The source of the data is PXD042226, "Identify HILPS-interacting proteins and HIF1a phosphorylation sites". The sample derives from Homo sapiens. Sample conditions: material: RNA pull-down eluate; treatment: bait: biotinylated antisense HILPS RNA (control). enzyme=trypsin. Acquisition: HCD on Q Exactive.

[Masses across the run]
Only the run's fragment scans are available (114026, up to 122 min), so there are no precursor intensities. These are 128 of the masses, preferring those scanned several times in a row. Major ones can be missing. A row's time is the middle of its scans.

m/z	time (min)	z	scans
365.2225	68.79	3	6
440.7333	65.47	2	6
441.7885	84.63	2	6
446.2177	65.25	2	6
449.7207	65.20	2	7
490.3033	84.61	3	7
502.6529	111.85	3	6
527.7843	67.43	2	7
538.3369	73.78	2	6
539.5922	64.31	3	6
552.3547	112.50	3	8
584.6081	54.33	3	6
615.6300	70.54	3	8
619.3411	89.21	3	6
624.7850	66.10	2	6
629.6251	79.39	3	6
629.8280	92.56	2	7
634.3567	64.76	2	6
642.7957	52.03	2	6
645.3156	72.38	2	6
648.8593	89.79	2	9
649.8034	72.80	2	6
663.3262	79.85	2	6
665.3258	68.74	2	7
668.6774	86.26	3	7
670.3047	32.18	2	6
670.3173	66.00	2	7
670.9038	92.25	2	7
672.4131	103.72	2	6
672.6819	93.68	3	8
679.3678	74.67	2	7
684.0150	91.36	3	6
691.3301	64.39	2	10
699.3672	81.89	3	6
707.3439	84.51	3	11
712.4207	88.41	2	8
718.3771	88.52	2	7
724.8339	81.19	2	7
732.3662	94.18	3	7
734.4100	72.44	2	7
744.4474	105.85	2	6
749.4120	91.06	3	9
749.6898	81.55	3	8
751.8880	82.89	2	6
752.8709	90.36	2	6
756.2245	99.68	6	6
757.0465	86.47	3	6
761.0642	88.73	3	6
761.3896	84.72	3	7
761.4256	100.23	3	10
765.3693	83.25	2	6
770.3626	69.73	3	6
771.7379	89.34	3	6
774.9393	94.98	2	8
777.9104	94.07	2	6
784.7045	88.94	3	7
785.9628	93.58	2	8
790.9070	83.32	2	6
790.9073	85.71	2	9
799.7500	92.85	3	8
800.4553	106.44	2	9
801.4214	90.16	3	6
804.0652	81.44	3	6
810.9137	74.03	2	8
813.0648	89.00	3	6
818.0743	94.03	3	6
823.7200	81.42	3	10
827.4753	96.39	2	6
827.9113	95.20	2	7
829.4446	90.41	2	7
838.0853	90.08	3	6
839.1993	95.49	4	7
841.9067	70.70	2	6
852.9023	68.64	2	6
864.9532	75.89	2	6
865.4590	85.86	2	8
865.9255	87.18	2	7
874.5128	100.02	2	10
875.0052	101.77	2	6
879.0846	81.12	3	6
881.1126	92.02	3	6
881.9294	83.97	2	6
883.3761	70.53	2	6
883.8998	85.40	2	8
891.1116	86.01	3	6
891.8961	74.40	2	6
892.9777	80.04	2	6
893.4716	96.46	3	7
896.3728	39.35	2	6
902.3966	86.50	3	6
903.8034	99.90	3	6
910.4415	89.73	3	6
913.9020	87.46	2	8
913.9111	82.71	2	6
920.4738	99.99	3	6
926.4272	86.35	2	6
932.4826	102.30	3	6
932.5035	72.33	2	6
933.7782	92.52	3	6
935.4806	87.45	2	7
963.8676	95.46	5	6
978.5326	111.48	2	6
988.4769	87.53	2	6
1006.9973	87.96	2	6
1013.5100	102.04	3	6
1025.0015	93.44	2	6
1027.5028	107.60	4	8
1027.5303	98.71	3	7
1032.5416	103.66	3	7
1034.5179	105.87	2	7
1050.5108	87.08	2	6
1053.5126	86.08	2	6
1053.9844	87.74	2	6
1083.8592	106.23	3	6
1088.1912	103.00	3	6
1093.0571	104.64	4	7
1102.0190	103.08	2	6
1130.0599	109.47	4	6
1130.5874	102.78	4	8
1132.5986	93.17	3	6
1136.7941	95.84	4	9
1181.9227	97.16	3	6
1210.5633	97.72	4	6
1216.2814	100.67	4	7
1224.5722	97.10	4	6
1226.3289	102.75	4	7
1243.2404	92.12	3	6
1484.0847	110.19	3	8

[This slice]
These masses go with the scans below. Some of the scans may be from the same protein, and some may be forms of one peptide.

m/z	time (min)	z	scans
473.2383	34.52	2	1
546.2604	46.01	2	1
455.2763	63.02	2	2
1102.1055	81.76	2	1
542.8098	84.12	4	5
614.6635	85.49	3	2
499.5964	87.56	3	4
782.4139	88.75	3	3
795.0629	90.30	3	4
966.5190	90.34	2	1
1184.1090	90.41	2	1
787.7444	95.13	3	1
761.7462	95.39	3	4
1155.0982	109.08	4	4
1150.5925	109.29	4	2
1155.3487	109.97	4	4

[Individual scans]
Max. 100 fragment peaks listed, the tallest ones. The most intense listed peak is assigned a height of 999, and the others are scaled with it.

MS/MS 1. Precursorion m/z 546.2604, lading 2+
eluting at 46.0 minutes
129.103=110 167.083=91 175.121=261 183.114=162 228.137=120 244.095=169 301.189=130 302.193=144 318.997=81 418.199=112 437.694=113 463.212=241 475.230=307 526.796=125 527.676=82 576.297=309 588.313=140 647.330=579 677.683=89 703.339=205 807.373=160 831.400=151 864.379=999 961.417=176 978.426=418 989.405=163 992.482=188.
Ion assignments: y1 +R (175.121), y3 +QC[Carbamidomethyl] (463.212), y4 +I (576.297), y5 +A (647.330), y6 +C[Carbamidomethyl] (807.373), y7 +G (864.379), y8 +N (978.426), b2 +IN (228.137), y8-17 (961.417)
Candidate: INGC[Carbamidomethyl]AIQC[Carbamidomethyl]R
Estimated confidence: 99%

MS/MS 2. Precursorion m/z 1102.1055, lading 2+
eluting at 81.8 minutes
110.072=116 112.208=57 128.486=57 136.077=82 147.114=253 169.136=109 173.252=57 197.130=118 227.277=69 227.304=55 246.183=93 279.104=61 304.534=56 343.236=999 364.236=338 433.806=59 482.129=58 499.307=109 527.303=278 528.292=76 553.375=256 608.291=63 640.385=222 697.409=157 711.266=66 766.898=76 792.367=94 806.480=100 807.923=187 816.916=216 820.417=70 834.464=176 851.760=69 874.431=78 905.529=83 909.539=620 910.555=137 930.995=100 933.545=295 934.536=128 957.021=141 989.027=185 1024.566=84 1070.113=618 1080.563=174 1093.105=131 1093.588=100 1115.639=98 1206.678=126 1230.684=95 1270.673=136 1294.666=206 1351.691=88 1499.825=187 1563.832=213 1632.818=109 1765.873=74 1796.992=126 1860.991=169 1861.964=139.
Ion assignments: y1 +K (147.114), y2 +V (246.183), y3 +P (343.236), y5 +PI (553.375), y9 (909.539), y10 +N[Deamidated] (1024.566), y12 +M[Oxidation]V (1270.673), y15 +GHV (1563.832), y18^2 +HYL (989.027), b3 +LLH (364.236), b4 +Y (527.303), b5 +L (640.385), b6 +G (697.409), b7 +H (834.464), b8 +V (933.545), b9 +M[Oxidation] (1080.563), b11 +VN[Deamidated] (1294.666), b12 +G (1351.691), b17 (1860.991), b17^2 (930.995), y12-64 (1206.678), y15-64 (1499.825), y18-64^2 (957.021), b10-64 (1115.639), b14-17^2 (766.898), b15-18 (1632.818), b15-18^2 (816.916), b17-64 (1796.992), a4 (499.307), p-64^2 (1070.113), p-18^2 (1093.105), p-17^2 (1093.588), PV-28 internal (169.136), PV internal (197.130), immonium H (110.072), immonium Y (136.077)
Candidate: LLHYLGHVM[Oxidation]VN[Deamidated]GPTTPIPVK
Estimated confidence: 99%

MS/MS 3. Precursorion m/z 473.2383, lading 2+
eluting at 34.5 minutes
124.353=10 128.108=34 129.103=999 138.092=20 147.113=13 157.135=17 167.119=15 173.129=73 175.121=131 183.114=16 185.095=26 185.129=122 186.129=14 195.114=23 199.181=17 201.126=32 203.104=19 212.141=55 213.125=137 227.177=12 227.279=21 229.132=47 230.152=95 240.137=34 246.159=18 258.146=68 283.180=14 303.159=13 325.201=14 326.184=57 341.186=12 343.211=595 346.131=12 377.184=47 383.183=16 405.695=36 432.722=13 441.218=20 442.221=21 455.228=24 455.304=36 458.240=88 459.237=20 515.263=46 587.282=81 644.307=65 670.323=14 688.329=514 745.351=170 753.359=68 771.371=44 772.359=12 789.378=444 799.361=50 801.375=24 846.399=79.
Ion assignments: y1 +R (175.121), y2 +A (246.159), y3 +P (343.211), y4 +D (458.240), y5 +E (587.282), y6 +T (688.329), y7 +T (789.378), b2 +[Carbamidomethyl]-VT (258.146), y2-17 (229.132), y3-18 (325.201), y3-17 (326.184), y6-18 (670.323), y7-18 (771.371), y7-17 (772.359), b2-18 (240.137), b3-18 (341.186), a1 (129.103), a2 (230.152), TT-18 internal (185.095), TT internal (203.104)
Candidate: [Carbamidomethyl]-VTTEDPAR
Estimated confidence: 75%
Not ruled out: another sequence or form, probability 25%

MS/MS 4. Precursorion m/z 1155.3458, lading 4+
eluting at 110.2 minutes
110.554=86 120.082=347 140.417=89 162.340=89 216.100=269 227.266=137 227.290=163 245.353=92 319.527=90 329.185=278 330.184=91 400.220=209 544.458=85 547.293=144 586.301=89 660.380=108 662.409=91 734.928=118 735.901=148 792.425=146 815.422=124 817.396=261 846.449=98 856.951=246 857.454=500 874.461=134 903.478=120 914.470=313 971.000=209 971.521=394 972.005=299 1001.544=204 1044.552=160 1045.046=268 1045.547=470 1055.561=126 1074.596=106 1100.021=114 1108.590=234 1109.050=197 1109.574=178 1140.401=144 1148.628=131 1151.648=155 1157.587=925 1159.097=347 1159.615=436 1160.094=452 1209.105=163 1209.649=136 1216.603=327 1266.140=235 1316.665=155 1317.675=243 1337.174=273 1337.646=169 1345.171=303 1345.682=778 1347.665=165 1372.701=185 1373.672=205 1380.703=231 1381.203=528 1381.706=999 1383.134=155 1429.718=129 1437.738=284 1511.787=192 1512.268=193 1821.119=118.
Ion assignments: y5 (586.301), y13^2 (792.425), y14^2 +E (856.951), y15^2 +D (914.470), y16^2 +I (971.000), y17^2 +F (1044.552), y19^2 +TQ (1159.097), y20^2 +D (1216.603), y21^2 +V (1266.140), y22^2 +T (1316.665), y23^2 +G (1345.171), y24^2 +A (1380.703), b2 +TN (216.100), b3 +I (329.185), b4 +A (400.220), b5 +F (547.293), b6 +L (660.380), b9 +QNV (1001.544), immonium F (120.082), y14^2 isotope (857.454), y17^2 isotope (1045.046), y17^2 2nd isotope (1045.547), y23^2 isotope (1345.682), y24^2 isotope (1381.203), y24^2 2nd isotope (1381.706)
Candidate: TNIAFLQNVLNNQQFLAGTVDTQFIDENPELFQLRPAQN[Deamidated]R
Estimated confidence: 45%
Not ruled out: TNIAFLQNVLNNQQFLAGTVDTQFIDENPELFQLRPAQ[Deamidated]NR, probability 40%; another sequence or form, probability 15%

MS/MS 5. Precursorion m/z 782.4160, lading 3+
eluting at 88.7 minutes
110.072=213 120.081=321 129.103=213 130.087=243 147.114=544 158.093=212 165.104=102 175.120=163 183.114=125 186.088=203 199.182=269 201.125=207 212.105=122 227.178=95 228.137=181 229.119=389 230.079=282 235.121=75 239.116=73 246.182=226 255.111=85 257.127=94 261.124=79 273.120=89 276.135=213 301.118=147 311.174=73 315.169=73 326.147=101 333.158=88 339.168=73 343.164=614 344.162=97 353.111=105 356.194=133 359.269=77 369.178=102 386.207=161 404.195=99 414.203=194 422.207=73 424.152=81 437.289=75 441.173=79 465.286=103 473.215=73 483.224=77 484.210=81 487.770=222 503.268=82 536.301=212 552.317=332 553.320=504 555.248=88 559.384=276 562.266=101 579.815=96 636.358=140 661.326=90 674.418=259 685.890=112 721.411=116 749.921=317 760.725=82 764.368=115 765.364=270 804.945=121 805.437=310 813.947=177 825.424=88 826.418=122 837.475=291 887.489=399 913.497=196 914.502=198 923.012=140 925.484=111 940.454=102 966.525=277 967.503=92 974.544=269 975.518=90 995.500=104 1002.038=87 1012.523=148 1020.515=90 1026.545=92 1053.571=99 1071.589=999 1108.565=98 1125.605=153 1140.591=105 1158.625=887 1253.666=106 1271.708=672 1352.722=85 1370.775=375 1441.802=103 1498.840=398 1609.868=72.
Ion assignments: y1 +K (147.114), y2 +V (246.182), y3 +L (359.269), y5 +SL (559.384), y6 +D (674.418), y7 +Y (837.475), y8 +H (974.544), y8^2 (487.770), y9 +P (1071.589), y9^2 (536.301), y10 +S (1158.625), y10^2 (579.815), y11 +I (1271.708), y11^2 (636.358), y12 +V (1370.775), y12^2 (685.890), y13 +A (1441.802), y13^2 (721.411), y14 +G (1498.840), y14^2 (749.921), y15^2 +Q (813.947), y16^2 +F (887.489), y17^2 +A (923.012), y18^2 +S (966.525), y19^2 +A (1002.038), b2 +LD (229.119), b3 +N (343.164), b4 +A (414.203), y1-18 (129.103), y1-17 (130.087), y9-18 (1053.571), y15-17 (1609.868), y15-18^2 (804.945), y15-17^2 (805.437), y17-17^2 (914.502), b5-18 (483.224), b5-17 (484.210), b6-17 (555.248), a2 (201.125), a3 (315.169), a4 (386.207), NA-28 internal (158.093), NA internal (186.088), LL-28 internal (199.182), LL internal (227.178), GAV internal (228.137), DN internal (230.079), PH internal (235.121), NAS-18 internal (255.111), QGA internal (257.127), NAS internal (273.120), FQ internal (276.135), DNA internal (301.118), FQG internal (333.158), QGAV internal (356.194), AFQG internal (404.195), immonium H (110.072), immonium F (120.081)
Candidate: LDNASAFQGAVISPHYDSLLVK
Estimated confidence: 99%

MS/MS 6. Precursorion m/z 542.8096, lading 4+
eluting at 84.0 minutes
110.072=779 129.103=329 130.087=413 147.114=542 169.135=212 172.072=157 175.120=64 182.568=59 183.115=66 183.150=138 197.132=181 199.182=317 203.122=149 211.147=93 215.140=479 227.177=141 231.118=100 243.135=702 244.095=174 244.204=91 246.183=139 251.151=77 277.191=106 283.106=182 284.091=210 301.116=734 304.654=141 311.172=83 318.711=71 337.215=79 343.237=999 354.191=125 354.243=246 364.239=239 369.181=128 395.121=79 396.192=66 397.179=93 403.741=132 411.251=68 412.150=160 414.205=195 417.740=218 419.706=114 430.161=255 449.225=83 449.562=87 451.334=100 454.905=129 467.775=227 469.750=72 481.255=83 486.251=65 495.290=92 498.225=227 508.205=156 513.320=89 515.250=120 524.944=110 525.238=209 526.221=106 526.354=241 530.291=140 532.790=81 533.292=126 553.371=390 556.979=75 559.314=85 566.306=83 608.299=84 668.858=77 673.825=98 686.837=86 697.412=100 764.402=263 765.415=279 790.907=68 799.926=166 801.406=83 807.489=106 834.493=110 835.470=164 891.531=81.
Against scan 2, the neutral mass is about 34.99 Da lighter. Recurring here: that scan's b3, b6, y1, y2, y3 and y5.
Ion assignments: y1 +K (147.114), y2 +V (246.183), y3 +P (343.237), y5 +PI (553.371), y5^2 (277.191), y6^2 +T[Dehydrated] (318.711), y9 +GPT (891.531), b2 +LL (227.177), b3 +H (364.239), b6 +YLG (697.412), b7^2 +H (417.740), b9^2 +VM (532.790), y1-18 (129.103), y1-17 (130.087), b15-17^2 (799.926), a2 (199.182), immonium H (110.072)
Candidate: LLHYLGHVMVNGPTT[Dehydrated]PIPVK
Estimated confidence: 65%
Not ruled out: LLHYLGHVMVNGPT[Dehydrated]TPIPVK, probability 20%

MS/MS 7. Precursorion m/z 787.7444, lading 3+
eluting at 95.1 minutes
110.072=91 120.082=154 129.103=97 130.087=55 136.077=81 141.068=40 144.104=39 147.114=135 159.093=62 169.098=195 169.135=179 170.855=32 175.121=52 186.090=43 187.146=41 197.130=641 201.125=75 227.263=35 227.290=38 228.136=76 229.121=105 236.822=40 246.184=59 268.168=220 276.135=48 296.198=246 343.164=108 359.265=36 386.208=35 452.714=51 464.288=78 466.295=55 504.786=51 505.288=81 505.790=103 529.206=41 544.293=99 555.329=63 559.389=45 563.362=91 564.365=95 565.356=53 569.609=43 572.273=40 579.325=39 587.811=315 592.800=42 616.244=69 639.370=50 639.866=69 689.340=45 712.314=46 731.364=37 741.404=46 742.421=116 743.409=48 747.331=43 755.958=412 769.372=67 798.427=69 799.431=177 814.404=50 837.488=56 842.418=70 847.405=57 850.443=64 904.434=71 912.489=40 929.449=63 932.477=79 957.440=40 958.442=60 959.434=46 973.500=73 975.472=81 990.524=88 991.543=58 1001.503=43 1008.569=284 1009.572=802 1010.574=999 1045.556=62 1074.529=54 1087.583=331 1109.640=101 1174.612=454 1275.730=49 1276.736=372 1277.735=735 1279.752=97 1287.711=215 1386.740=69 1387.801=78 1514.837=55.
Against scan 5, the neutral mass is about 15.99 Da heavier. The peaks in common include scan 5's b2, b3, y1, y2, y3, y5 and y7. Shifted by that mass, divided by the ion's charge: scan 5's y8 to 990.524, y9 to 1087.583, y9^2 to 544.293, y10 to 1174.612, y10^2 to 587.811.
Ion assignments: y1 +K (147.114), y2 +V (246.184), y3 +L (359.265), y5 +SL (559.389), y7 +YD (837.488), y8 +H[Oxidation] (990.524), y9 +P (1087.583), y9^2 (544.293), y10 +S (1174.612), y10^2 (587.811), y11 +I (1287.711), y12 +V (1386.740), y14 +GA (1514.837), b2 +LD (229.121), b3 +N (343.164), b6 +ASA (572.273), b8 +FQ (847.405), b9 +G (904.434), b10 +A (975.472), b11 +V (1074.529), y1-18 (129.103), y1-17 (130.087), y8-17 (973.500), y19-17^2 (1001.503), b10-18 (957.440), b10-17 (958.442), a2 (201.125), GAV internal (228.136), PH[Oxidation]YD internal (529.206), PH[Oxidation]YDS internal (616.244), immonium H (110.072), immonium F (120.082), immonium Y (136.077)
Candidate: LDNASAFQGAVISPH[Oxidation]YDSLLVK
Estimated confidence: 70%
Not ruled out: another sequence or form, probability 30%

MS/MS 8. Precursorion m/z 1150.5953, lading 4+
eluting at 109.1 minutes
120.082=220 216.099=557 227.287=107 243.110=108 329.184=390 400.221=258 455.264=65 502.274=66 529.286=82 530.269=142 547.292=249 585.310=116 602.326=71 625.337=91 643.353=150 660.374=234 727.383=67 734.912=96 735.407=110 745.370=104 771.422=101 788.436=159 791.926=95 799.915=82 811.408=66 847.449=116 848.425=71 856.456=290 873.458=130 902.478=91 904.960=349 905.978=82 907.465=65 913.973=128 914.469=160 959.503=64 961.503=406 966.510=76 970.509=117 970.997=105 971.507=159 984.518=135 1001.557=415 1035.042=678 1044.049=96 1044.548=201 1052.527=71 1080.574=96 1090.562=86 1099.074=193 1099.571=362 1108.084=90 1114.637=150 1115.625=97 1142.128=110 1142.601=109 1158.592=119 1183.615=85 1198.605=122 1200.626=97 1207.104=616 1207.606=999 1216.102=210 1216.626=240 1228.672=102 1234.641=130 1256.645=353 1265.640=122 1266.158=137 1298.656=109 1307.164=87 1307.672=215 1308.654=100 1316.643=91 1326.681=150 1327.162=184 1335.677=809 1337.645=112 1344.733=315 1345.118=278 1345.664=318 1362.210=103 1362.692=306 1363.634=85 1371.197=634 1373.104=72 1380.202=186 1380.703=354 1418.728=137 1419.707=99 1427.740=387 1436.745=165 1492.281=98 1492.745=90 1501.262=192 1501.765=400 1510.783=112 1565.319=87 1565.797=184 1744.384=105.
Ion assignments: nothing assigned
Candidate: none found

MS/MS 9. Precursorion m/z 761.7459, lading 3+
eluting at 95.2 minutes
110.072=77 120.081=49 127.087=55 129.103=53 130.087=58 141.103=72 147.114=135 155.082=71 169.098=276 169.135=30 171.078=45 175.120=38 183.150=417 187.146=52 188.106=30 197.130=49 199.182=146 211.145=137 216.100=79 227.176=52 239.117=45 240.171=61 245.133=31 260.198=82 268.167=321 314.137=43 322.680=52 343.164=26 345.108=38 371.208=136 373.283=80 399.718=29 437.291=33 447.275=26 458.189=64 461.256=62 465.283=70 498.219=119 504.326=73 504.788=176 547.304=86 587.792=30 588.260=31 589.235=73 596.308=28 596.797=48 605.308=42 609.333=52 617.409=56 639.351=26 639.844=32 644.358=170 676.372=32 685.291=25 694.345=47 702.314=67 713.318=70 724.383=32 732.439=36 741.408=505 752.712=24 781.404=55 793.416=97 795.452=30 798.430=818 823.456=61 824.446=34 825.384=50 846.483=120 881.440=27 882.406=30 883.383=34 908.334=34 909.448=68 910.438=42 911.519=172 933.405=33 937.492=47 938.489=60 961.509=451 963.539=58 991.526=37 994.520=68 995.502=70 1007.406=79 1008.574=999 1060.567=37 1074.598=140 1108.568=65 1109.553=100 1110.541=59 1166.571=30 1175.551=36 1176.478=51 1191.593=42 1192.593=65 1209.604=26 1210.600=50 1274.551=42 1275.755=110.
Ion assignments: y1 +R (175.120), y5 (547.304), y6 +P (644.358), y6^2 (322.680), y7 +P (741.408), y7^2 (371.208), y8 +G (798.430), y8^2 (399.718), y9 +I (911.519), y10 +P (1008.574), y10^2 (504.788), b2 +[Carbamidomethyl]-AS (216.100), b7 (713.318), b9 +PV (909.448), y7-17 (724.383), y8-17 (781.404), a2 (188.106), a9 (881.440), VPA internal (268.167), PTD internal (314.137), PTDPVV internal (609.333), immonium F (120.081)
Candidate: [Carbamidomethyl]-ASPSPTDPVVPAVPIGPPPAGFR
Estimated confidence: 35%
Not ruled out: ASPSPTD[Carbamidomethyl]PVVPAVPIGPPPAGFR, probability 5%; another sequence or form, probability 60%

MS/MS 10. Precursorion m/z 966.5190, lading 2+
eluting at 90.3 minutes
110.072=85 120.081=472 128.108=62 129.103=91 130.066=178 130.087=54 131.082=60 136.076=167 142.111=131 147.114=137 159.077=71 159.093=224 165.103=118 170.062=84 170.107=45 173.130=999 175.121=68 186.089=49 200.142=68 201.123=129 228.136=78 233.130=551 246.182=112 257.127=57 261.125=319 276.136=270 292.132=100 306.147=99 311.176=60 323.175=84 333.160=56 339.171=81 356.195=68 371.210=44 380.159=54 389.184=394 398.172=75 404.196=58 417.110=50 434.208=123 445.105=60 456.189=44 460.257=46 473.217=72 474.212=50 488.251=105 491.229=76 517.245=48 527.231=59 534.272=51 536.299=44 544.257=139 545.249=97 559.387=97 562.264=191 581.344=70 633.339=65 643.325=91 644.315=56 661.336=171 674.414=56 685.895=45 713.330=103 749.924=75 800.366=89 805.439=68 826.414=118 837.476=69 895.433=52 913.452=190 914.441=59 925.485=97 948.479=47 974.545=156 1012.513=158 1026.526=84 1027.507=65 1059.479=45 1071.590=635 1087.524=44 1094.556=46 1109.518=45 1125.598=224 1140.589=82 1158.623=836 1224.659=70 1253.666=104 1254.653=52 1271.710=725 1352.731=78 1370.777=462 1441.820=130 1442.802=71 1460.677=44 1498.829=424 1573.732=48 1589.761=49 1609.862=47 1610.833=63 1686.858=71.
Against scan 5, the neutral mass is about 413.20 Da lighter. Shared peaks include that scan's y9^2, y10, y11, y12, y12^2, y13, y14 and y14^2.
Ion assignments: y1 +K (147.114), y2 +V (246.182), y5 +SLL (559.387), y6 +D (674.414), y7 +Y (837.476), y8 +H (974.545), y9 +P (1071.590), y9^2 (536.299), y10 +S (1158.623), y11 +I (1271.710), y12 +V (1370.777), y12^2 (685.895), y13 +A (1441.820), y14 +G (1498.829), y14^2 (749.924), b2 +SA (159.077), b3 +F (306.147), b4 +Q (434.208), b5 +G (491.229), b6 +A (562.264), b7 +V (661.336), b14 (1460.677), b16 +LL (1686.858), y1-18 (129.103), y1-17 (130.087), y15-17 (1609.862), y15-17^2 (805.439), b5-18 (473.217), b6-18 (544.257), b7-18 (643.325), b7-17 (644.315), a2 (131.082), a6 (534.272), a7 (633.339), IS-28 internal (173.130), QG internal (186.089), IS internal (201.123), GAV internal (228.136), QGA internal (257.127), FQ internal (276.136), FQG internal (333.160), QGAV internal (356.195), AFQG internal (404.196), PHYDSL internal (713.330), immonium H (110.072), immonium F (120.081), immonium Y (136.076)
Candidate: SAFQGAVISPHYDSLLVK
Estimated confidence: 99%

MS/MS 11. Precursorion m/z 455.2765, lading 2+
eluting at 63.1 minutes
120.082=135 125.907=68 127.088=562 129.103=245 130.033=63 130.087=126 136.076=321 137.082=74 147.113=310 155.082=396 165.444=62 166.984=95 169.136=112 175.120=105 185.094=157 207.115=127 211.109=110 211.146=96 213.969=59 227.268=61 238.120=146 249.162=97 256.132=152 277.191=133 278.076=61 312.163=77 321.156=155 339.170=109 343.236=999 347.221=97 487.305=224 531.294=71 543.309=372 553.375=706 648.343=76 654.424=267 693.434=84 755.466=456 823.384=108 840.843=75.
Relative to scan 2, this peptide measures about 1293.66 Da lighter. Shared peaks include that scan's y1, y3 and y5.
Ion assignments: y1 +K (147.113), y3 +PV (343.236), y5 +PI (553.375), y5^2 (277.191), y6 +T (654.424), y7 +T (755.466), b2 +GP (155.082), b3 +T (256.132), y1-18 (129.103), y1-17 (130.087), b3-18 (238.120), b4-18 (339.170), a2 (127.088), PI internal (211.146)
Candidate: GPTTPIPVK
Estimated confidence: 99%

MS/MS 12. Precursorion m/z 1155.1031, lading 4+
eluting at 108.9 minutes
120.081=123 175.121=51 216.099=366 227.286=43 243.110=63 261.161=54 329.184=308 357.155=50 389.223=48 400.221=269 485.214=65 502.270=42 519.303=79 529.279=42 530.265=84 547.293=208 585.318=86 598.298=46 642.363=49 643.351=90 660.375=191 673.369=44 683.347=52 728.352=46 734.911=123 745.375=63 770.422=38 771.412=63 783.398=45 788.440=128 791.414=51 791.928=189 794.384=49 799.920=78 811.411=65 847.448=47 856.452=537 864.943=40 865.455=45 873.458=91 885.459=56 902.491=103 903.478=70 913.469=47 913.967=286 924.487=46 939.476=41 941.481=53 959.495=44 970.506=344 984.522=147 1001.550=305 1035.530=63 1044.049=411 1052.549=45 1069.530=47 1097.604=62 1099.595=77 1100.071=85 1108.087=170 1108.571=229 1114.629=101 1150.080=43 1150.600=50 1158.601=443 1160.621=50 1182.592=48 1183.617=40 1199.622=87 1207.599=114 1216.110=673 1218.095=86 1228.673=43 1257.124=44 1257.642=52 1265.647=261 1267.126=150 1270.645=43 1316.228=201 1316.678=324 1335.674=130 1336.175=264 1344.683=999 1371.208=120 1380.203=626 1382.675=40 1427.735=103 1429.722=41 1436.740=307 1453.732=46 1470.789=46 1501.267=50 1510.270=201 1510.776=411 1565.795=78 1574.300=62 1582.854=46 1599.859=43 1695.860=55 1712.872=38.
Ion assignments: y1 +R (175.121), y5 (585.318), y12^2 (734.911), y13 +N (1582.854), y13^2 (791.928), y14^2 +E (856.452), y15^2 +D (913.967), y16^2 +I (970.506), y17^2 +F (1044.049), y18^2 +Q (1108.087), y19^2 +T (1158.601), y20^2 +D (1216.110), y21^2 +V (1265.647), y23^2 +GT (1344.683), y24^2 +A (1380.203), y25^2 +L (1436.740), y26^2 +F (1510.270), y27^2 +Q (1574.300), b2 +TN (216.099), b3 +I (329.184), b4 +A (400.221), b5 +F (547.293), b6 +L (660.375), b7 +Q (788.440), b8 +N (902.491), b9 +V (1001.550), b10 +L (1114.629), b11 +N (1228.673), b13 +NQ (1470.789), y14-18^2 (847.448), y17-17^2 (1035.530), y19-17^2 (1150.080), y20-17^2 (1207.599), y21-17^2 (1257.124), y23-18^2 (1335.674), y23-17^2 (1336.175), y24-18^2 (1371.208), y25-18^2 (1427.735), y26-18^2 (1501.267), y27-17^2 (1565.795), b5-18 (529.279), b5-17 (530.265), b6-18 (642.363), b6-17 (643.351), b7-18 (770.422), b7-17 (771.412), b8-17 (885.459), b9-17 (984.522), b10-17 (1097.604), b13-17 (1453.732), p-18^4 (1150.600), QN internal (243.110), FL internal (261.161), NNQ internal (357.155), FLQ internal (389.223), NNQQ internal (485.214), immonium F (120.081), y26^2 isotope (1510.776)
Candidate: TNIAFLQNVLNNQQFLAGTVDTQFIDENPELFQLRPAQNR
Estimated confidence: 99%

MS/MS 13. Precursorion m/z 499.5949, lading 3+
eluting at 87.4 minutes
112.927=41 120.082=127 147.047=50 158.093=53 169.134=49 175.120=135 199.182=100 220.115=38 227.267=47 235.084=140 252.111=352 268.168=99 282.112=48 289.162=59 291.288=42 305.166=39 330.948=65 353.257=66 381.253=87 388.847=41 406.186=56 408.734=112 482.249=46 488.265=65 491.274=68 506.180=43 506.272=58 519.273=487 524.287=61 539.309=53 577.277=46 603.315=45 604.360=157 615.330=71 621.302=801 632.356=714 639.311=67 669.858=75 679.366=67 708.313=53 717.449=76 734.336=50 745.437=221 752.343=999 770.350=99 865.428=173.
Ion assignments: y1 +R (175.120), y4 +TTF (524.287), y5 +D[Dehydrated] (621.302), y6 +M (752.343), y7 +L (865.428), b2 +NH (252.111), b4 +PG (406.186), b5 +L (519.273), b6 +L (632.356), b7 +L (745.437), y1-17 (158.093), y2-17 (305.166), y4-18 (506.272), y6-18 (734.336), b2-17 (235.084), b6-17 (615.330), a5 (491.274), a6 (604.360), a7 (717.449), PGL internal (268.168), PGLL internal (381.253), immonium F (120.082)
Candidate: NHPGLLLMD[Dehydrated]TTFR
Estimated confidence: 50%
Not ruled out: NHPGLLLMDT[Dehydrated]TFR, probability 20%; NHPGLLLMDTT[Dehydrated]FR, probability 20%

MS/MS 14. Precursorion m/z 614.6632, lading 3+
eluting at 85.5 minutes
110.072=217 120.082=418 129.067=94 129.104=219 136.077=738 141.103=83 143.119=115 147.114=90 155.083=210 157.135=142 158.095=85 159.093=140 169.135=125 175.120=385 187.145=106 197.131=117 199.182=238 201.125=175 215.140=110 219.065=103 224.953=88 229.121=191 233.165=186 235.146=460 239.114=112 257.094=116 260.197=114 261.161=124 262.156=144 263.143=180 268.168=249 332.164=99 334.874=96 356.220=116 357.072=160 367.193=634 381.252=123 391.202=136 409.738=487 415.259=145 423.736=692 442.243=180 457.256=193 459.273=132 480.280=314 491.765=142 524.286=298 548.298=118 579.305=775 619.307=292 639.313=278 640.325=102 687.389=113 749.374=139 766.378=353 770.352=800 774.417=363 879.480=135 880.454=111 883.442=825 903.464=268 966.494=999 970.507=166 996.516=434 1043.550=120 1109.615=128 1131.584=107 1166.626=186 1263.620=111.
Ion assignments: y1 +R (175.120), y4 +TTF (524.286), y5 +D (639.313), y6 +M (770.352), y7 +L (883.442), y8 +L (996.516), y9 +L (1109.615), y10 +G (1166.626), b4 (442.243), b5 +H (579.305), b7^2 +PG (367.193), b8^2 +L (423.736), b9^2 +L (480.280), y1-17 (158.095), y13-18^2 (749.374), a2 (143.119), PG internal (155.083), PGL internal (268.168), PGLL internal (381.252), immonium H (110.072), immonium F (120.082)
Candidate: AVRN[Deamidated]HPGLLLMDTTFR
Estimated confidence: 95%

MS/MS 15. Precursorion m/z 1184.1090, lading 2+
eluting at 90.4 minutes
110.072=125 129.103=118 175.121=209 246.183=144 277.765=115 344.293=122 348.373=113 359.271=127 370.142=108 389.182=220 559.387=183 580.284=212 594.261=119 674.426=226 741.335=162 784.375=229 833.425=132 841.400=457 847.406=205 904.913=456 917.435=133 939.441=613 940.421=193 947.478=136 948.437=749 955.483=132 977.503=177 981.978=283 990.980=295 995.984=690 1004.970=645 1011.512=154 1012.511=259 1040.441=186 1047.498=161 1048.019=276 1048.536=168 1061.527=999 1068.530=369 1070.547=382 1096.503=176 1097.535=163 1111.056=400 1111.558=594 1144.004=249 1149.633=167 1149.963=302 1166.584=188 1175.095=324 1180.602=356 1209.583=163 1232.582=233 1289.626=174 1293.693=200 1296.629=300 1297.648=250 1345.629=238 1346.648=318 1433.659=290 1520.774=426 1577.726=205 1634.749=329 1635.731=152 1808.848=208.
Ion assignments: y2 +VK (246.183), y3 +L (359.271), y5 +SL (559.387), y6 +D (674.426), b6 (594.261), b7 +F (741.335), b11 (1096.503), b12 +I (1209.583), b13 +S (1296.629), b16^2 +PHY (847.406), b17 +D (1808.848), b17^2 (904.913), b18^2 +S (948.437), b19^2 +L (1004.970), b20^2 +L (1061.527), b21^2 +V (1111.056), y1-18 (129.103), b18-18^2 (939.441), b19-18^2 (995.984), p-18^2 (1175.095), immonium H (110.072), b21^2 isotope (1111.558)
Candidate: LDNASAFQGAVISPHYDSLLVK and a sodium ion in place of a proton (+21.982 Da), position not fixed by the fragments
Estimated confidence: 40%
Not ruled out: another sequence or form, probability 60%

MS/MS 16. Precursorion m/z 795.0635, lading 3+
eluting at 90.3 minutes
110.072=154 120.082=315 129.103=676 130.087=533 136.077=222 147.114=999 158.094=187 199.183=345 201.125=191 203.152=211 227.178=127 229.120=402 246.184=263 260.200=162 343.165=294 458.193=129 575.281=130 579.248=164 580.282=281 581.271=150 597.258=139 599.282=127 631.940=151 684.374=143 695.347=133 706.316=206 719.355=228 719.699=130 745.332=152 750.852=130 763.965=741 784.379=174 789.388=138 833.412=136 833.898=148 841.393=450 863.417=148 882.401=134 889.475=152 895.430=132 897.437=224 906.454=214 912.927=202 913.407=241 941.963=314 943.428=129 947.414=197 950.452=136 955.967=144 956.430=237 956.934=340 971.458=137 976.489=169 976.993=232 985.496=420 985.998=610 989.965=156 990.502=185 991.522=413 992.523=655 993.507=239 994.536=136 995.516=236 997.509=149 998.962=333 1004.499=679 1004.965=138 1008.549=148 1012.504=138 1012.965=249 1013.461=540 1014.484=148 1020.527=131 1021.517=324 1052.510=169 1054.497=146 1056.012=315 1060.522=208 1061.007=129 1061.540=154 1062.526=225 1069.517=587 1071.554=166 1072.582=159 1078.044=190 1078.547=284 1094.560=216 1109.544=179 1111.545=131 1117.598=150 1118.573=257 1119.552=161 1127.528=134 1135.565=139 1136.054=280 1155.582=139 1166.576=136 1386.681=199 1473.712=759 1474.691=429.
Compared with scan 5, this peptide measures about 37.94 Da heavier. Recurring here: that scan's b2, b3, y1 and y2. Shifted by that mass, divided by the ion's charge: that scan's y8 to 1012.504, y9 to 1109.544, y16^2 to 906.454, y17^2 to 941.963, y18^2 to 985.496.
Ion assignments: y1 +K (147.114), y2 +V (246.184), y8 (1012.504), y9 +P (1109.544), y16^2 (906.454), y17^2 +A (941.963), y18^2 +S (985.496), y20^2 +NA (1078.044), y21^2 +D (1135.565), b2 +LD (229.120), b3 +N (343.165), b7 (719.355), b17^2 (912.927), b18^2 +S (956.430), b19^2 +L (1012.965), b20^2 +L (1069.517), y1-18 (129.103), y1-17 (130.087), y6-17 (695.347), y16-18^2 (897.437), y18-18^2 (976.489), y18-17^2 (976.993), b18-18^2 (947.414), b20-18^2 (1060.522), b20-17^2 (1061.007), a2 (201.125), p-17^3 (789.388), immonium H (110.072), immonium F (120.082), immonium Y (136.077), b18^2 isotope (956.934), y18^2 isotope (985.998), b19^2 isotope (1013.461), y20^2 isotope (1078.547)
Candidate: LDNASAFQGAVISPHYDSLLVK with a potassium ion in place of a proton (+37.956 Da) (unlocalised)
Estimated confidence: 90%

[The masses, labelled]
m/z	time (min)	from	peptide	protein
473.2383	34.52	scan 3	[Carbamidomethyl]-VTTEDPAR (uncertain)	PC, if the peptide is right
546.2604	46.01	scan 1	INGC[Carbamidomethyl]AIQC[Carbamidomethyl]R	PC
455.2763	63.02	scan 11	GPTTPIPVK	PC
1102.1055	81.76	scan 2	LLHYLGHVM[Oxidation]VN[Deamidated]GPTTPIPVK	PC
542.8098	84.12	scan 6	LLHYLGHVMVNGPTT[Dehydrated]PIPVK (site uncertain)	PC
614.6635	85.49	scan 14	AVRN[Deamidated]HPGLLLMDTTFR	PC
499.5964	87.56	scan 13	NHPGLLLMD[Dehydrated]TTFR (site uncertain)	PC
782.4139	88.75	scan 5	LDNASAFQGAVISPHYDSLLVK	PC
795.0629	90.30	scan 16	LDNASAFQGAVISPHYDSLLVK + a potassium ion in place of a proton (+37.956 Da) (site open)	PC
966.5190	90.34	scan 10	SAFQGAVISPHYDSLLVK	PC
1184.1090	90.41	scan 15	LDNASAFQGAVISPHYDSLLVK with a sodium ion in place of a proton (+21.982 Da) (unlocalised) (only a guess)	PC, if the peptide is right
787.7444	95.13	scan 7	LDNASAFQGAVISPH[Oxidation]YDSLLVK (uncertain)	PC, if the peptide is right
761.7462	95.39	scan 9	[Carbamidomethyl]-ASPSPTDPVVPAVPIGPPPAGFR (only a guess)	PC, if the peptide is right
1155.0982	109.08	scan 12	TNIAFLQNVLNNQQFLAGTVDTQFIDENPELFQLRPAQNR	PC
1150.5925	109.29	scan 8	not assigned	-
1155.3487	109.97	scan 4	TNIAFLQNVLNNQQFLAGTVDTQFIDENPELFQLRPAQN[Deamidated]R (site uncertain)	PC

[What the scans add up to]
- Scans 1, 2, 4, 5, 6, 10, 11, 12, 13, 14 and 16: 8 peptides of Pyruvate carboxylase, mitochondrial (PC, P11498). These scans cover residues 369-377, 407-428, 457-496, 500-519 and 556-571 of its 1178 residues. Scans 3, 7, 9 and 15 may belong here too.